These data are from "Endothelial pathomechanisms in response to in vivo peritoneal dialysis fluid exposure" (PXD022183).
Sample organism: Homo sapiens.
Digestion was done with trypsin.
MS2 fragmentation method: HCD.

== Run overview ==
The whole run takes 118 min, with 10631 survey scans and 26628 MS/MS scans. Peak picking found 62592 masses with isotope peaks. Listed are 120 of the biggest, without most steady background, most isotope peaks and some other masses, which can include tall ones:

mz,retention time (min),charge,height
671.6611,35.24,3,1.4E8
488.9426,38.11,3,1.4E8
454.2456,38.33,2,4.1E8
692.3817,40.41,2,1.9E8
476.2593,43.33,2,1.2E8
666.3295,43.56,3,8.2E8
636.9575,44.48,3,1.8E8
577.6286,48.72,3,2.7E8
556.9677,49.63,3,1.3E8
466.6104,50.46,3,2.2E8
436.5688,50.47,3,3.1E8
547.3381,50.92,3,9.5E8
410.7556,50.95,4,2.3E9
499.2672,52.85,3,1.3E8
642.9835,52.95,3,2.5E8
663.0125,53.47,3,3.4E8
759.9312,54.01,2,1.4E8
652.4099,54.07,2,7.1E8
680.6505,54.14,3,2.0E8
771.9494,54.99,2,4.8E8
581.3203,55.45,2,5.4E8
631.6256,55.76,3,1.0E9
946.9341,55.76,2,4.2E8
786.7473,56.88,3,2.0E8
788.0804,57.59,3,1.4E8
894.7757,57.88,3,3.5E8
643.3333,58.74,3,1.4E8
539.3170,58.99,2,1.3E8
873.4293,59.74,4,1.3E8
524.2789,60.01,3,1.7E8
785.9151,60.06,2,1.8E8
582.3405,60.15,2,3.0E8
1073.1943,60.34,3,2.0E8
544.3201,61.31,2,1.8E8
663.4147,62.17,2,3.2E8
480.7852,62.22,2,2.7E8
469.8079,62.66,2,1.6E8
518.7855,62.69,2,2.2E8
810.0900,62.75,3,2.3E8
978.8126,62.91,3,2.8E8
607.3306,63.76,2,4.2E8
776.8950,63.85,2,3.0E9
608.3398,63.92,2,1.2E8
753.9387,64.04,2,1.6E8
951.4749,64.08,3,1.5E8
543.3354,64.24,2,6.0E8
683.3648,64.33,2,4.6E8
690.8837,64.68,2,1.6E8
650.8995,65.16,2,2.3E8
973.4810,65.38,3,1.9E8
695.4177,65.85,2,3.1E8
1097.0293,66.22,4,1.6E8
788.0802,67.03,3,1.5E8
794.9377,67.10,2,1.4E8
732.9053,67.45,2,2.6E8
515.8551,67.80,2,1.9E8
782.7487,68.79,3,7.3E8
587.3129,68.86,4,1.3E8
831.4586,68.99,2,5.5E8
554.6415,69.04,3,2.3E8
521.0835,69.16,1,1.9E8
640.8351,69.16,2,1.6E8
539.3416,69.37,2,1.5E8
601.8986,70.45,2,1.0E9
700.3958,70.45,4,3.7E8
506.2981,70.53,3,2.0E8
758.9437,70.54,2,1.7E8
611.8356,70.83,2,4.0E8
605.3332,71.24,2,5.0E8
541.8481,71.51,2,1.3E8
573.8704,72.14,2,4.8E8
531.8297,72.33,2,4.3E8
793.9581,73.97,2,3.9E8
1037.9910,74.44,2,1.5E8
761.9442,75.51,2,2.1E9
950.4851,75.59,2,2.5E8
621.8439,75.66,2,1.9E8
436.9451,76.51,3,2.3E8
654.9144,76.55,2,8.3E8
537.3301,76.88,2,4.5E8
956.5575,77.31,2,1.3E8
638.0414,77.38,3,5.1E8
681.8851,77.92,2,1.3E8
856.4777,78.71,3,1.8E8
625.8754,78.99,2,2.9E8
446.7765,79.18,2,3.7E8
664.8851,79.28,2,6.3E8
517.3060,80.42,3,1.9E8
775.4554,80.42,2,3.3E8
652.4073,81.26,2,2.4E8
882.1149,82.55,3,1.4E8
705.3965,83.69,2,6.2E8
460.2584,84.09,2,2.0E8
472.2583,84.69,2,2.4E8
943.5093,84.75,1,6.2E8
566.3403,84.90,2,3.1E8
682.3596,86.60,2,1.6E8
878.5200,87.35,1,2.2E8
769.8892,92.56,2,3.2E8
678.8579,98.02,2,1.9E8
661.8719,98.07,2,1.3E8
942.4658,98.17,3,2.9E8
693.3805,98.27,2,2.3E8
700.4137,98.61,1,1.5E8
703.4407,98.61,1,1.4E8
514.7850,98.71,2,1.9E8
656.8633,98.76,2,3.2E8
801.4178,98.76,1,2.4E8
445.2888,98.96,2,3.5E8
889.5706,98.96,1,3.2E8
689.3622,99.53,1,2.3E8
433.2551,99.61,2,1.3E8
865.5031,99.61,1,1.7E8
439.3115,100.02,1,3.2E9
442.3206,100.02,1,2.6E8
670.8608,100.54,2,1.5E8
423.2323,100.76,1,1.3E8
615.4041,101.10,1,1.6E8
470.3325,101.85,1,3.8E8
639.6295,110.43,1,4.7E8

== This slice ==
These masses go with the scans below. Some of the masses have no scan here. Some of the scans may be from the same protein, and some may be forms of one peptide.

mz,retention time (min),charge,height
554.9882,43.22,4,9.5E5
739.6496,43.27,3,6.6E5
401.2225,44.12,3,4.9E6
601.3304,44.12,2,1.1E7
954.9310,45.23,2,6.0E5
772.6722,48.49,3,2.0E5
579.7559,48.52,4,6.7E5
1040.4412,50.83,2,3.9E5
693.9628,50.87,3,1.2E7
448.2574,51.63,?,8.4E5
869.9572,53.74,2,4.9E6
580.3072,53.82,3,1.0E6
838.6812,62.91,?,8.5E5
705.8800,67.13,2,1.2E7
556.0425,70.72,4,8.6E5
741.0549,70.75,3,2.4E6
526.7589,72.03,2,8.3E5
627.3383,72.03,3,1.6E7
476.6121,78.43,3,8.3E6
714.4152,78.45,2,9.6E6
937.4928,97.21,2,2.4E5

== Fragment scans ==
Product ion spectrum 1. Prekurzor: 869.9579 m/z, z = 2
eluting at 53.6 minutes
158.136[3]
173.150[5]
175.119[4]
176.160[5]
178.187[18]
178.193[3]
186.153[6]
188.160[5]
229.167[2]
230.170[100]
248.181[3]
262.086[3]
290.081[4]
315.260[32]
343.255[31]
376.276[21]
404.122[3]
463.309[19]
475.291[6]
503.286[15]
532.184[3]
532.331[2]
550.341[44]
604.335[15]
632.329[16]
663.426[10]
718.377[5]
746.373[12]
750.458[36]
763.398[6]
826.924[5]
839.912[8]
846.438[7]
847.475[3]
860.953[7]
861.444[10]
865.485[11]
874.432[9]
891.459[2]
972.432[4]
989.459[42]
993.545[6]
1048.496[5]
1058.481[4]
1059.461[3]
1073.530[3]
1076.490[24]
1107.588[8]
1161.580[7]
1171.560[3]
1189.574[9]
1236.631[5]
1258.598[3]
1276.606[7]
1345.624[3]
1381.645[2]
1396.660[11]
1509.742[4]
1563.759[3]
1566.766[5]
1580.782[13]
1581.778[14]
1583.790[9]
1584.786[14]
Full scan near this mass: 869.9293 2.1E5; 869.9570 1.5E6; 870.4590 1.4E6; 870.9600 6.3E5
Assignment: (tmt)-IC(cam)ENQDSISSK(tmt)
Assignment confidence: secure
Alternatives: -
Protein: Albumin (ALB, P02768)
Fragment assignments: 230.170 intact tag | 262.086 internal C(cam)E-CO | 290.081 internal C(cam)E | 315.260 a1 | 343.255 b1 | 376.276 y1 | 404.122 internal C(cam)EN | 463.309 y2 | 475.291 a2 | 503.286 b2 | 532.184 internal C(cam)ENQ | 532.331 y3-H2O | 550.341 y3 | 604.335 a3 | 632.329 b3 | 663.426 y4 | 718.377 a4 | 746.373 b4 | 750.458 y5 | 846.438 a5 | 847.475 y6-H2O | 860.953 precursor-H2O++ | 861.444 precursor-NH3++ | 865.485 y6 | 874.432 b5 | 972.432 b6-NH3 | 989.459 b6 | 993.545 y7 | 1048.496 a7 | 1058.481 b7-H2O | 1059.461 b7-NH3 | 1076.490 b7 | 1107.588 y8 | 1161.580 a8 | 1171.560 b8-H2O | 1189.574 b8 | 1236.631 y9 | 1258.598 b9-H2O | 1276.606 b9 | 1345.624 b10-H2O | 1396.660 y10

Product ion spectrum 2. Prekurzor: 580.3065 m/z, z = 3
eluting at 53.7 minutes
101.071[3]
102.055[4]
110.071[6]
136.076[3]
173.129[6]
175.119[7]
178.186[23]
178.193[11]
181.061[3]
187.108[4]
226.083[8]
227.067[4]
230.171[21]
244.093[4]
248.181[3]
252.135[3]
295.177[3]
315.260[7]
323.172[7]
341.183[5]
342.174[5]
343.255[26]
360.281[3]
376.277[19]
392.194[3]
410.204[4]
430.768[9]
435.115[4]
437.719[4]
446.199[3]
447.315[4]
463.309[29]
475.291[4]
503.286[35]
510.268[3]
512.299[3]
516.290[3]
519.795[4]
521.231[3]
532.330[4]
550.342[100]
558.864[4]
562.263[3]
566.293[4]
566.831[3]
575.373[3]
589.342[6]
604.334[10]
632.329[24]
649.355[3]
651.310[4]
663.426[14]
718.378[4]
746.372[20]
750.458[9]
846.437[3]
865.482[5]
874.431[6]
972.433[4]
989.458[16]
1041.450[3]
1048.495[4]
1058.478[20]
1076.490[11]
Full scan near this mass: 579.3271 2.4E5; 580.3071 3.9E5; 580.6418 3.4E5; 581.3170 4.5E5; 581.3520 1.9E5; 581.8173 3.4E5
The same neutral mass as scan 1, at another charge and at about the same time. Shared peaks include that scan's b6, b7, y1, y2, y3, y4, y5 and y6.
Assignment: (tmt)-IC(cam)ENQDSISSK(tmt)
Assignment confidence: secure
Alternatives: -
Protein: Albumin (ALB, P02768)
Fragment assignments: 101.071 Imm-Q | 102.055 Imm-E | 226.083 internal EN-H2O | 230.171 intact tag | 244.093 internal EN | 315.260 a1 | 343.255 b1 | 376.277 y1 | 463.309 y2 | 475.291 a2 | 503.286 b2 | 532.330 y3-H2O | 550.342 y3 | 604.334 a3 | 632.329 b3 | 663.426 y4 | 718.378 a4 | 746.372 b4 | 750.458 y5 | 846.437 a5 | 865.482 y6 | 874.431 b5 | 972.433 b6-NH3 | 989.458 b6 | 1048.495 a7 | 1058.478 b7-H2O | 1076.490 b7

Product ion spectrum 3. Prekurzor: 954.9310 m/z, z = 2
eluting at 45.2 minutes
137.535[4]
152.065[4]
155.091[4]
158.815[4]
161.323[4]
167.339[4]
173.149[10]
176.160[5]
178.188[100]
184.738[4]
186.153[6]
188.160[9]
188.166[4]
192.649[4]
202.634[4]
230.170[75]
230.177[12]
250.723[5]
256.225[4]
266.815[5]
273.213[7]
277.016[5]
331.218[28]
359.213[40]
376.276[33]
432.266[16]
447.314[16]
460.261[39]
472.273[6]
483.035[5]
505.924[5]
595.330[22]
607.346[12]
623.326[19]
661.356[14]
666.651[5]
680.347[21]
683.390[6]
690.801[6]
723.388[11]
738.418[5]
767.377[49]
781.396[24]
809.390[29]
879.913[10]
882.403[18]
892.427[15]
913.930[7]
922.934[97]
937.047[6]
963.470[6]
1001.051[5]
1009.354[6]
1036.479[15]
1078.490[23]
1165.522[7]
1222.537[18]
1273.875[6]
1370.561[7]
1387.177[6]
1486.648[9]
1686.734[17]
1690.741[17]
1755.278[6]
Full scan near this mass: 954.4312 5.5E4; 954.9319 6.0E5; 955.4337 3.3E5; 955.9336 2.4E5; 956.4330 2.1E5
Assignment: (tmt)-ETYGEM(ox)ADC(cam)C(cam)AK(tmt)
Assignment confidence: secure
Alternatives: -
Protein: Albumin (ALB, P02768)
Fragment assignments: 230.170 intact tag | 331.218 a1 | 359.213 b1 | 376.276 y1 | 432.266 a2 | 447.314 y2 | 460.261 b2 | 595.330 a3 | 607.346 y3 | 623.326 b3 | 680.347 b4 | 767.377 y4 | 781.396 a5 | 809.390 b5 | 882.403 y5 | 892.427 b6-CH4SO | 922.934 precursor-CH4SO++ | 963.470 b7-CH4SO | 1036.479 y7-CH4SO | 1078.490 b8-CH4SO | 1165.522 y8-CH4SO | 1222.537 y9-CH4SO | 1486.648 y11-CH4SO

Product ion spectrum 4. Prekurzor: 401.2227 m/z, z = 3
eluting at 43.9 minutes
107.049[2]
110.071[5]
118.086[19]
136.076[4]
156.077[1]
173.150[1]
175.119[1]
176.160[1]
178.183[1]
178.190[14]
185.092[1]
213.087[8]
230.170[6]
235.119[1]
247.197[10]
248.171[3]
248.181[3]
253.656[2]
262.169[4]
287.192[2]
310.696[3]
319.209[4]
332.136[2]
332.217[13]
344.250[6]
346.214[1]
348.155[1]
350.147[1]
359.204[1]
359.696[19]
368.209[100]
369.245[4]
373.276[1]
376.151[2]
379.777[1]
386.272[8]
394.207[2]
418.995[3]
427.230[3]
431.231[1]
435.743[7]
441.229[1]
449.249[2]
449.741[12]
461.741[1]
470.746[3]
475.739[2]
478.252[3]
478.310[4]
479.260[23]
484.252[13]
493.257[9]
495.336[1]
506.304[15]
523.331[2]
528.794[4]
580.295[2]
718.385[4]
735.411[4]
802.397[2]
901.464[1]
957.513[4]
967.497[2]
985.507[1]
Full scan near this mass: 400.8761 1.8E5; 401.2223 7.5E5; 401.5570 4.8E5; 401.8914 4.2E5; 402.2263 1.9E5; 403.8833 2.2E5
Assignment: (tmt)-RHPDYSVV
Assignment confidence: secure
Alternatives: -
Protein: Albumin (ALB, P02768)
Fragment assignments: 110.071 Imm-H | 118.086 y1 | 136.076 Imm-Y | 185.092 internal PD-CO | 213.087 internal PD | 230.170 intact tag | 235.119 internal HP | 253.656 b2-NH3++ | 262.169 b2++ | 310.696 b3++ | 350.147 internal HPD | 359.204 b4-H2O++ | 359.696 b4-NH3++ | 368.209 b4++ | 376.151 internal PDY | 386.272 b1 | 441.229 b5-NH3++ | 449.741 b5++ | 484.252 b6-H2O++ | 493.257 b6++ | 495.336 a2 | 506.304 b2-NH3 | 523.331 b2 | 718.385 b4-NH3 | 735.411 b4 | 957.513 a6 | 967.497 b6-H2O | 985.507 b6

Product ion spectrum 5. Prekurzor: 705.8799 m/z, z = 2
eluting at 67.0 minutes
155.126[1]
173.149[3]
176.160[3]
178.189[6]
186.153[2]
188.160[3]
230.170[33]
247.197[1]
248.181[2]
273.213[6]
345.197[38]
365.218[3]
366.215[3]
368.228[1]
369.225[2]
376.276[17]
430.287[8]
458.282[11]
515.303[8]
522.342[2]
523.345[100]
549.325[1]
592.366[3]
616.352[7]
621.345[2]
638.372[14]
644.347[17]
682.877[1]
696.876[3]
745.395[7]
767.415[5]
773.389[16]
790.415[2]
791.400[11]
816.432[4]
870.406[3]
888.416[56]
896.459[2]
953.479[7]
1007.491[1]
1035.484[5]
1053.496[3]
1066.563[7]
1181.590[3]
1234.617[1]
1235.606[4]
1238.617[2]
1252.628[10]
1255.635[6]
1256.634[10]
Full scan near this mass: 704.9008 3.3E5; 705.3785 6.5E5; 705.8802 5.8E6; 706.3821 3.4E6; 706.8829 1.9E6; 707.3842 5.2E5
Assignment: (tmt)-DLGEEN(deam)FK(tmt)
Assignment confidence: secure
Alternatives: -
Protein: Albumin (ALB, P02768)
Fragment assignments: 230.170 intact tag | 345.197 b1 | 376.276 y1 | 430.287 a2 | 458.282 b2 | 515.303 b3 | 523.345 y2 | 616.352 a4 | 621.345 y3-NH3 | 638.372 y3 | 644.347 b4 | 696.876 precursor-H2O++ | 745.395 a5 | 767.415 y4 | 773.389 b5 | 870.406 b6-H2O | 888.416 b6 | 896.459 y5 | 953.479 y6 | 1007.491 a7 | 1035.484 b7 | 1066.563 y7

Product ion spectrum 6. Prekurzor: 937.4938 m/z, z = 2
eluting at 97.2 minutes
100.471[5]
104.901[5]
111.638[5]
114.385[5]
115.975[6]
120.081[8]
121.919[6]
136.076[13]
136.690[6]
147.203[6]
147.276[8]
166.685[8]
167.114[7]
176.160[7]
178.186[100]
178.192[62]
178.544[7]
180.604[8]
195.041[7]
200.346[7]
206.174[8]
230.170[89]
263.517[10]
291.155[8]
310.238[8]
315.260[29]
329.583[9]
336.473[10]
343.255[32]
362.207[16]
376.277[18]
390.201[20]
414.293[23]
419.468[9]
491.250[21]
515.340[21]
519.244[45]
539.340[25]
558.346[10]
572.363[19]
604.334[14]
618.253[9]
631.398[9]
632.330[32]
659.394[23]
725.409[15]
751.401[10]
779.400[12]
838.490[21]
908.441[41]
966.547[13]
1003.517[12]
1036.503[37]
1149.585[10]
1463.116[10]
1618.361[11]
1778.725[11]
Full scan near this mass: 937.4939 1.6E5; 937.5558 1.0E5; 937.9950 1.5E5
Assignment: (tmt)-C(cam)ELFEQLGEYK(tmt)
Assignment confidence: secure
Alternatives: -
Protein: Albumin (ALB, P02768)
Fragment assignments: 120.081 Imm-F | 136.076 Imm-Y | 230.170 intact tag | 362.207 a1 | 376.277 y1 | 390.201 b1 | 491.250 a2 | 519.244 b2 | 539.340 y2 | 604.334 a3 | 632.330 b3 | 725.409 y4 | 751.401 a4 | 779.400 b4 | 838.490 y5 | 908.441 b5 | 966.547 y6 | 1036.503 b6 | 1149.585 b7

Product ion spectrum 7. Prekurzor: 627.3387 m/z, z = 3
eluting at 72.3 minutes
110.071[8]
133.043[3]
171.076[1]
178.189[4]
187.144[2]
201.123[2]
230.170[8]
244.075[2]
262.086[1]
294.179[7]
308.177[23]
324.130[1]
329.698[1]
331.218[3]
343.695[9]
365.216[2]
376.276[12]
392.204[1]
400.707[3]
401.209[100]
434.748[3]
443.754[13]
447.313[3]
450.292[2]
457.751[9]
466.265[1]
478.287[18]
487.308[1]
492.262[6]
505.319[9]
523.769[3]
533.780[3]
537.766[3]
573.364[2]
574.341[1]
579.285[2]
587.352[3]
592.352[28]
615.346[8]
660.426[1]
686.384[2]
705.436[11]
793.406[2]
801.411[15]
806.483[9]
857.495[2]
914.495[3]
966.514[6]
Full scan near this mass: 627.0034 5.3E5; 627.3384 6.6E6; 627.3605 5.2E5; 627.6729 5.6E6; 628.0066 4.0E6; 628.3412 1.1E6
Assignment: (tmt)-TFHADIC(cam)TLSEK(tmt)
Assignment confidence: secure
Alternatives: -
Protein: Albumin (ALB, P02768)
Fragment assignments: 110.071 Imm-H | 133.043 Imm-C(cam) | 201.123 internal LS | 230.170 intact tag | 244.075 internal C(cam)T-H2O | 262.086 internal C(cam)T | 308.177 b3++ | 324.130 internal HAD | 331.218 b1 | 343.695 b4++ | 376.276 y1 | 392.204 b5-H2O++ | 401.209 b5++ | 450.292 a2 | 457.751 b6++ | 478.287 b2 | 487.308 y2-H2O | 505.319 y2 | 537.766 b7++ | 574.341 y3-H2O | 579.285 b8-H2O++ | 587.352 a3 | 592.352 y3 | 615.346 b3 | 686.384 b4 | 705.436 y4 | 801.411 b5 | 806.483 y5 | 914.495 b6 | 966.514 y6

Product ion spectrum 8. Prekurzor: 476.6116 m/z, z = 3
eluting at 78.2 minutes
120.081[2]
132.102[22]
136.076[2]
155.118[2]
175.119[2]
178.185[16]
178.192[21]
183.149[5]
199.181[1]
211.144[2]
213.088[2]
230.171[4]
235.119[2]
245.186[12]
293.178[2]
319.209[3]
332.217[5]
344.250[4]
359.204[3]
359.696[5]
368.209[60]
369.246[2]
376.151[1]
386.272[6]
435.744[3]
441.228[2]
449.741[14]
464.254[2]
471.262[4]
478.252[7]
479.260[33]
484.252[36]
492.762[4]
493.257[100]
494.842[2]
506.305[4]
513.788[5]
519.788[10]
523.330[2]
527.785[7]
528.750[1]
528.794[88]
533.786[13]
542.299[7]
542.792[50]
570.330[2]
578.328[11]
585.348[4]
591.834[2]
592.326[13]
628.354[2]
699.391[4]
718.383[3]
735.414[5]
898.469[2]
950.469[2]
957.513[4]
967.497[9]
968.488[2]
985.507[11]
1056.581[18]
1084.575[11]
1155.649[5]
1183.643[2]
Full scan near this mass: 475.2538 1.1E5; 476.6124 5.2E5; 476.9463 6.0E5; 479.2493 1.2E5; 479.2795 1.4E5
Against scan 4, this peptide measures about 226.17 Da heavier. Shared peaks include that scan's b1, b2, b4, b4++, b5++, b6 and b6++.
Assignment: (tmt)-RHPDYSVVLL
Assignment confidence: secure
Alternatives: -
Protein: Albumin (ALB, P02768)
Fragment assignments: 132.102 y1 | 136.076 Imm-Y | 213.088 internal PD | 230.171 intact tag | 235.119 internal HP | 245.186 y2 | 359.204 b4-H2O++ | 359.696 b4-NH3++ | 368.209 b4++ | 376.151 internal PDY | 386.272 b1 | 441.228 b5-NH3++ | 449.741 b5++ | 484.252 b6-H2O++ | 493.257 b6++ | 506.305 b2-NH3 | 523.330 b2 | 533.786 b7-H2O++ | 542.792 b7++ | 592.326 b8++ | 718.383 b4-NH3 | 735.414 b4 | 898.469 b5 | 957.513 a6 | 967.497 b6-H2O | 968.488 b6-NH3 | 985.507 b6 | 1056.581 a7 | 1084.575 b7 | 1155.649 a8 | 1183.643 b8

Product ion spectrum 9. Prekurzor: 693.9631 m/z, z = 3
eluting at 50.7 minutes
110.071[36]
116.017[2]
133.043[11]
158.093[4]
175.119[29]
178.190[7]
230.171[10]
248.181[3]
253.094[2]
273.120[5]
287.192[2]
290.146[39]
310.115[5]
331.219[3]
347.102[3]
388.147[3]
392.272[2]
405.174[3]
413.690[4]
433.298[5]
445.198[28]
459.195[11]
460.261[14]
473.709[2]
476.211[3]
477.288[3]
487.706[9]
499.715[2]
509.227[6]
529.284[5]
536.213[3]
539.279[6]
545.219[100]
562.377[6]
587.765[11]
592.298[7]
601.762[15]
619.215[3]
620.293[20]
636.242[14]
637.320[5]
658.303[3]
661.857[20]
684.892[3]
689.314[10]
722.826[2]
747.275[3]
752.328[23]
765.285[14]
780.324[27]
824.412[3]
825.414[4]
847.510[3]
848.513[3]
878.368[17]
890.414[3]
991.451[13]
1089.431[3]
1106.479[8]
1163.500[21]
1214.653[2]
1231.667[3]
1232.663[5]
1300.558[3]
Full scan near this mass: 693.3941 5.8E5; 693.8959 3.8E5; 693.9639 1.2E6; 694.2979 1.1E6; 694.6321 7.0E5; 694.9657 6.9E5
Assignment: (tmt)-TEC(cam)C(cam)HGDLLEC(cam)ADDR
Assignment confidence: secure
Alternatives: -
Protein: Albumin (ALB, P02768)
Fragment assignments: 110.071 Imm-H | 133.043 Imm-C(cam) | 158.093 y1-NH3 | 175.119 y1 | 230.171 intact tag | 273.120 y2-NH3 | 290.146 y2 | 310.115 y5-NH3++ | 331.219 b1 | 347.102 internal C(cam)AD | 388.147 y3-NH3 | 405.174 y3 | 459.195 b5++ | 460.261 b2 | 476.211 y4 | 487.706 b6++ | 536.213 b7-H2O++ | 545.219 b7++ | 592.298 a3 | 601.762 b8++ | 619.215 y5-NH3 | 620.293 b3 | 636.242 y5 | 658.303 b9++ | 722.826 b10++ | 747.275 y6-H2O | 752.328 a4 | 765.285 y6 | 780.324 b4 | 878.368 y7 | 991.451 y8 | 1089.431 b7 | 1106.479 y9 | 1163.500 y10 | 1300.558 y11

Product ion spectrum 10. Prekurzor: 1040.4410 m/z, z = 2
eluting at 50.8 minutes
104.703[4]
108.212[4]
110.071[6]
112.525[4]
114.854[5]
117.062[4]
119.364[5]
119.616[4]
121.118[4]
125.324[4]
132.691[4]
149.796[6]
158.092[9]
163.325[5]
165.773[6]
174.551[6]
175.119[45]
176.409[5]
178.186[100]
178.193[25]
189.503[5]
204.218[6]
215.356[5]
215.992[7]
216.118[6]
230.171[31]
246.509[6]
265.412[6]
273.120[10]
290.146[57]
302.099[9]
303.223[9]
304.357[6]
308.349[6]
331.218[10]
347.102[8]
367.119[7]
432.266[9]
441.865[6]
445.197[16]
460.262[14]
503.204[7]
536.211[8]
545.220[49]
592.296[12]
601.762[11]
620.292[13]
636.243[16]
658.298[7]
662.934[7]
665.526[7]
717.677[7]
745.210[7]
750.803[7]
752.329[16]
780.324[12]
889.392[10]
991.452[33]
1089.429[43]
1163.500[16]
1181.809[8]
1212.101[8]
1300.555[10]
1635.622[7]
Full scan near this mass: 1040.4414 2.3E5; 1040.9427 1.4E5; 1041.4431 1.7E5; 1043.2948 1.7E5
The same neutral mass as scan 9, in a different charge state and at about the same time. Recurring here: scan 9's b8++, b9++, y1, y2, y5, y8, y10 and y11.
Assignment: (tmt)-TEC(cam)C(cam)HGDLLEC(cam)ADDR
Assignment confidence: secure
Alternatives: -
Protein: Albumin (ALB, P02768)
Fragment assignments: 110.071 Imm-H | 158.092 y1-NH3 | 175.119 y1 | 230.171 intact tag | 273.120 y2-NH3 | 290.146 y2 | 302.099 internal ADD | 303.223 a1 | 331.218 b1 | 347.102 internal C(cam)AD | 432.266 a2 | 460.262 b2 | 536.211 b7-H2O++ | 545.220 b7++ | 592.296 a3 | 601.762 b8++ | 620.292 b3 | 636.243 y5 | 658.298 b9++ | 752.329 a4 | 780.324 b4 | 991.452 y8 | 1089.429 b7 | 1163.500 y10 | 1300.555 y11

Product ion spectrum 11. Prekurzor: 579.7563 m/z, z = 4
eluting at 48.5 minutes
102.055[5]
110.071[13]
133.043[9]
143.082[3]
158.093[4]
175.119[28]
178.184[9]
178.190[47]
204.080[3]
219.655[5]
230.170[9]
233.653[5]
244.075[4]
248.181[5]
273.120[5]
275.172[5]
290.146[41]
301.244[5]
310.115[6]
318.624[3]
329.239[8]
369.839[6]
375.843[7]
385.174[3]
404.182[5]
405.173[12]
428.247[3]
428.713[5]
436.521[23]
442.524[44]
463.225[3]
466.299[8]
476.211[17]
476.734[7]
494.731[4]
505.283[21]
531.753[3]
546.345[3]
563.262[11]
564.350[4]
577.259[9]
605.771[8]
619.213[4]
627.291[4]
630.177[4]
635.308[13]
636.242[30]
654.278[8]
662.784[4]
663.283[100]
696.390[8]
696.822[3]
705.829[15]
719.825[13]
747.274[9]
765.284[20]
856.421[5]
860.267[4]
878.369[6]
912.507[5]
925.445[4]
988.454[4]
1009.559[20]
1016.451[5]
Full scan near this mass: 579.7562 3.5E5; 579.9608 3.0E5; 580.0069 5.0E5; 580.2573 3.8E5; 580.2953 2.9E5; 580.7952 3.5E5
Relative to scan 9, the neutral mass is about 236.13 Da heavier. Recurring here: that scan's y1, y2, y3, y4, y5, y6 and y7. Moved by the same mass, divided by the ion's charge: scan 9's b2 to 696.390 (b4 here), b3 to 856.421 (b5 here), b4 to 1016.451 (b6 here), b5++ to 577.259 (b7++ here), b6++ to 605.771 (b8++ here).
Assignment: (tmt)-VHTEC(cam)C(cam)HGDLLEC(cam)ADDR
Assignment confidence: secure
Alternatives: -
Protein: Albumin (ALB, P02768)
Fragment assignments: 102.055 Imm-E | 110.071 Imm-H | 133.043 Imm-C(cam) | 158.093 y1-NH3 | 175.119 y1 | 230.170 intact tag | 233.653 b2++ | 273.120 y2-NH3 | 275.172 b3-H2O++ | 290.146 y2 | 301.244 a1 | 310.115 y5-NH3++ | 318.624 y5++ | 329.239 b1 | 385.174 b7+++ | 404.182 b8+++ | 405.173 y3 | 428.713 b5++ | 442.524 b9+++ | 466.299 b2 | 476.211 y4 | 577.259 b7++ | 605.771 b8++ | 619.213 y5-NH3 | 636.242 y5 | 654.278 b9-H2O++ | 663.283 b9++ | 696.390 b4 | 719.825 b10++ | 747.274 y6-H2O | 765.284 y6 | 856.421 b5 | 878.369 y7 | 988.454 a6 | 1016.451 b6

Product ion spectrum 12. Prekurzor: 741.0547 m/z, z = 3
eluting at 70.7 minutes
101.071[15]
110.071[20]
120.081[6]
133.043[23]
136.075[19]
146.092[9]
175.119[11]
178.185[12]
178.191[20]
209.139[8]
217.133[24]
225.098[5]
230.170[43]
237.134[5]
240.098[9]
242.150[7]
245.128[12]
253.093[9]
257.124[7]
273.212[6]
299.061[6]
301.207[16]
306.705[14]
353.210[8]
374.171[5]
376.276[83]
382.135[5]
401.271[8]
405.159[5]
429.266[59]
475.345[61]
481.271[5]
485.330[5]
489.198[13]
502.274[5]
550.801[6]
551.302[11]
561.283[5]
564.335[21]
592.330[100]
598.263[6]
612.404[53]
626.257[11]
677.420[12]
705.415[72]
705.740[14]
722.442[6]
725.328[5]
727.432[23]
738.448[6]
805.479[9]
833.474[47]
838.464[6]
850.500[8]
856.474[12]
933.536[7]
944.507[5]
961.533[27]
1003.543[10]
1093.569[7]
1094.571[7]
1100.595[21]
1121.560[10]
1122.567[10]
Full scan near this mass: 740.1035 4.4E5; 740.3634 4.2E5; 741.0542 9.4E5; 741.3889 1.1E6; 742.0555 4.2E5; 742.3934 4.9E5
Assignment: (tmt)-AQYLQQC(cam)PFEDHVK(tmt)
Assignment confidence: secure
Alternatives: -
Protein: Albumin (ALB, P02768)
Fragment assignments: 101.071 Imm-Q | 110.071 Imm-H | 120.081 Imm-F | 133.043 Imm-C(cam) | 136.075 Imm-Y | 209.139 internal HV-CO | 217.133 internal PF-CO | 225.098 internal DH-CO | 230.170 intact tag | 237.134 internal HV | 242.150 internal LQ | 245.128 internal PF | 253.093 internal DH | 257.124 internal QQ | 273.212 a1 | 301.207 b1 | 306.705 y3++ | 374.171 internal PFE | 376.276 y1 | 382.135 internal EDH | 401.271 a2 | 405.159 internal C(cam)PF | 429.266 b2 | 475.345 y2 | 489.198 internal PFED | 502.274 y6++ | 550.801 y7++ | 564.335 a3 | 592.330 b3 | 612.404 y3 | 626.257 internal PFEDH | 677.420 a4 | 705.415 b4 | 725.328 internal PFEDHV | 727.432 y4 | 805.479 a5 | 833.474 b5 | 838.464 y5-H2O | 856.474 y5 | 933.536 a6 | 944.507 b6-NH3 | 961.533 b6 | 1003.543 y6 | 1093.569 a7 | 1094.571 a7 M+1 | 1100.595 y7 | 1121.560 b7 | 1122.567 b7 M+1

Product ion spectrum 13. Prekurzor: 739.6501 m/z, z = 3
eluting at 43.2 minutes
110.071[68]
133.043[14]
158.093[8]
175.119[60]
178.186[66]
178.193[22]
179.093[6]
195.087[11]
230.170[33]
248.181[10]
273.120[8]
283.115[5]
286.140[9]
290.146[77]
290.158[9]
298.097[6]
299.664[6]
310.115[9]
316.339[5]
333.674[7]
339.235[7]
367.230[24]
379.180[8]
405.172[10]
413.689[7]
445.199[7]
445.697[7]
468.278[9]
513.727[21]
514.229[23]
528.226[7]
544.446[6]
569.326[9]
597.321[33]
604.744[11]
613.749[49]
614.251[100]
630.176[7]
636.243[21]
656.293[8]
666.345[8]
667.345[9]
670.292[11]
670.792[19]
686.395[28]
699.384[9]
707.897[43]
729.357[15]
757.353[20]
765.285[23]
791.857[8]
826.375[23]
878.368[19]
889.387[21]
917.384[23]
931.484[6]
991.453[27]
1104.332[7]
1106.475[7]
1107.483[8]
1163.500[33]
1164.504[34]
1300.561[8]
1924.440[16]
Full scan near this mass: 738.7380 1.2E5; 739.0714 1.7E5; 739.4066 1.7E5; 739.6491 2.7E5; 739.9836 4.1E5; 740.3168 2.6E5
Against scan 11, this peptide measures about 99.07 Da lighter. Shared peaks include scan 11's y1, y2, y3, y5, y6 and y7. Moved by the same mass, divided by the ion's charge: scan 11's b2 to 367.230 (b1 here), b4 to 597.321 (b3 here), b5 to 757.353 (b4 here), b5++ to 379.180 (b4++ here), b6 to 917.384 (b5 here).
Assignment: (tmt)-HTEC(cam)C(cam)HGDLLEC(cam)ADDR
Assignment confidence: secure
Alternatives: -
Protein: Albumin (ALB, P02768)
Fragment assignments: 110.071 Imm-H | 133.043 Imm-C(cam) | 158.093 y1-NH3 | 175.119 y1 | 195.087 internal HG | 230.170 intact tag | 273.120 y2-NH3 | 286.140 internal GDL | 290.146 y2 | 290.158 b3-H2O++ | 298.097 internal C(cam)H | 310.115 y5-NH3++ | 339.235 a1 | 367.230 b1 | 379.180 b4++ | 405.172 y3 | 468.278 b2 | 569.326 a3 | 597.321 b3 | 604.744 b8-H2O++ | 613.749 b8++ | 636.243 y5 | 670.292 b9++ | 729.357 a4 | 757.353 b4 | 765.285 y6 | 878.368 y7 | 889.387 a5 | 917.384 b5 | 991.453 y8 | 1106.475 y9 | 1107.483 y9 M+1 | 1163.500 y10 | 1164.504 y10 M+1 | 1300.561 y11

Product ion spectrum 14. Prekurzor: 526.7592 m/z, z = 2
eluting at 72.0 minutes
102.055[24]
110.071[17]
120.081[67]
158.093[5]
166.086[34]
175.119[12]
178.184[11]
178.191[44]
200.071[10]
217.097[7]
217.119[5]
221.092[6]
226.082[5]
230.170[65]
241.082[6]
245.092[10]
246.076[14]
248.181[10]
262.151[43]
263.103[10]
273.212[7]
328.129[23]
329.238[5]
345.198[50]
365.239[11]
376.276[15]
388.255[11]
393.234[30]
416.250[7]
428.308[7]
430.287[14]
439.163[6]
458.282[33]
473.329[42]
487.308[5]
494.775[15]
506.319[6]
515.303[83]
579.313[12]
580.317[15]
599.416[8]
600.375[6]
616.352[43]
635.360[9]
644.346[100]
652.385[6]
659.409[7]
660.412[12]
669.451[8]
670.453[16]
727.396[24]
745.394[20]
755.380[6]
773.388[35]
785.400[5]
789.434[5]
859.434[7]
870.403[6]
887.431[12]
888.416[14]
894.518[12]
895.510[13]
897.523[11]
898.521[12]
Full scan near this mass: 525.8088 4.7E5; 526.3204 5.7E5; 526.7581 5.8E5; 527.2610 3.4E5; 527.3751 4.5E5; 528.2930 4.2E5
Against scan 5, the neutral mass is about 358.24 Da lighter. Recurring here: scan 5's b1, b2, b3, b4 and b5.
Assignment: (tmt)-DLGEENF
Assignment confidence: secure
Alternatives: -
Protein: Albumin (ALB, P02768)
Fragment assignments: 102.055 Imm-E | 120.081 Imm-F | 166.086 y1 | 230.170 intact tag | 263.103 y2-NH3 | 345.198 b1 | 430.287 a2 | 458.282 b2 | 487.308 a3 | 515.303 b3 | 616.352 a4 | 644.346 b4 | 745.394 a5 | 755.380 b5-H2O | 773.388 b5 | 859.434 a6 | 870.403 b6-NH3 | 887.431 b6

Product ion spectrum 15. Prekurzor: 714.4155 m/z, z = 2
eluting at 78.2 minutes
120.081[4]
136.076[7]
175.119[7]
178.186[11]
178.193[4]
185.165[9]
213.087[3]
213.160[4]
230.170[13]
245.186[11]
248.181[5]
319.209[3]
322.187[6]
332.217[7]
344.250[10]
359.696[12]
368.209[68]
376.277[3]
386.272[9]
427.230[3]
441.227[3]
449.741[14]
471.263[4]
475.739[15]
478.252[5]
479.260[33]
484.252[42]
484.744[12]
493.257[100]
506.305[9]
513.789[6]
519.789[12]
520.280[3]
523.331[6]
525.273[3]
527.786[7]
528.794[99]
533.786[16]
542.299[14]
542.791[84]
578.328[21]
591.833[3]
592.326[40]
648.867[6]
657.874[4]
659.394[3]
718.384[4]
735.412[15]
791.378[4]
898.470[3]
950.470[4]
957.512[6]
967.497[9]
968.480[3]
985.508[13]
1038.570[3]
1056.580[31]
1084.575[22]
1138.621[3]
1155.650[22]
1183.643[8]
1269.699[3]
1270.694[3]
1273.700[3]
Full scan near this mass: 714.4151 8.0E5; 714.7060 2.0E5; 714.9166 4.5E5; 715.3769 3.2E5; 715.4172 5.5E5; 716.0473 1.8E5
Same neutral mass as scan 8, in a different charge state and at about the same time. Recurring here: scan 8's b5++, b6, b6++, b7, b7++, b8, b8++ and y2.
Assignment: (tmt)-RHPDYSVVLL
Assignment confidence: secure
Alternatives: -
Protein: Albumin (ALB, P02768)
Fragment assignments: 136.076 Imm-Y | 185.165 internal VL-CO | 213.087 internal PD | 213.160 internal VL | 230.170 intact tag | 245.186 y2 | 386.272 b1 | 441.227 b5-NH3++ | 449.741 b5++ | 484.252 b6-H2O++ | 484.744 b6-NH3++ | 493.257 b6++ | 506.305 b2-NH3 | 523.331 b2 | 533.786 b7-H2O++ | 542.791 b7++ | 592.326 b8++ | 648.867 b9++ | 718.384 b4-NH3 | 735.412 b4 | 898.470 b5 | 957.512 a6 | 967.497 b6-H2O | 968.480 b6-NH3 | 985.508 b6 | 1056.580 a7 | 1084.575 b7 | 1155.650 a8 | 1183.643 b8

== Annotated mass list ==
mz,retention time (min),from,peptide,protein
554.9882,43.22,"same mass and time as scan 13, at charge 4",(tmt)-HTEC(cam)C(cam)HGDLLEC(cam)ADDR,ALB
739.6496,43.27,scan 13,(tmt)-HTEC(cam)C(cam)HGDLLEC(cam)ADDR,ALB
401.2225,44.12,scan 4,(tmt)-RHPDYSVV,ALB
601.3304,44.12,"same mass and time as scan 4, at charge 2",(tmt)-RHPDYSVV,ALB
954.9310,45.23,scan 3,(tmt)-ETYGEM(ox)ADC(cam)C(cam)AK(tmt),ALB
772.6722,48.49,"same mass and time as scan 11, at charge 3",(tmt)-VHTEC(cam)C(cam)HGDLLEC(cam)ADDR,ALB
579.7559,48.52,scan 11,(tmt)-VHTEC(cam)C(cam)HGDLLEC(cam)ADDR,ALB
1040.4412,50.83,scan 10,(tmt)-TEC(cam)C(cam)HGDLLEC(cam)ADDR,ALB
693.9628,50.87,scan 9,(tmt)-TEC(cam)C(cam)HGDLLEC(cam)ADDR,ALB
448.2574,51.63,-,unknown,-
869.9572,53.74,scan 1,(tmt)-IC(cam)ENQDSISSK(tmt),ALB
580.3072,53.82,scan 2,(tmt)-IC(cam)ENQDSISSK(tmt),ALB
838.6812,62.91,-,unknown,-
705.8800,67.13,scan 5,(tmt)-DLGEEN(deam)FK(tmt),ALB
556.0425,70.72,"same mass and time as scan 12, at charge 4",(tmt)-AQYLQQC(cam)PFEDHVK(tmt),ALB
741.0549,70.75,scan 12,(tmt)-AQYLQQC(cam)PFEDHVK(tmt),ALB
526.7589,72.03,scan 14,(tmt)-DLGEENF,ALB
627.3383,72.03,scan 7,(tmt)-TFHADIC(cam)TLSEK(tmt),ALB
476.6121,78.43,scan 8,(tmt)-RHPDYSVVLL,ALB
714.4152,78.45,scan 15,(tmt)-RHPDYSVVLL,ALB
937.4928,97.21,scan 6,(tmt)-C(cam)ELFEQLGEYK(tmt),ALB

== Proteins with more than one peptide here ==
- Scans 1, 2, 3, 4, 5, 6, 7, 8, 9, 10, 11, 12, 13, 14 and 15: 12 peptides of Albumin (ALB, P02768). These scans cover residues 37-44, 52-65, 106-117, 265-281, 288-298, 361-370, 416-426 and 532-543 of its 609 residues.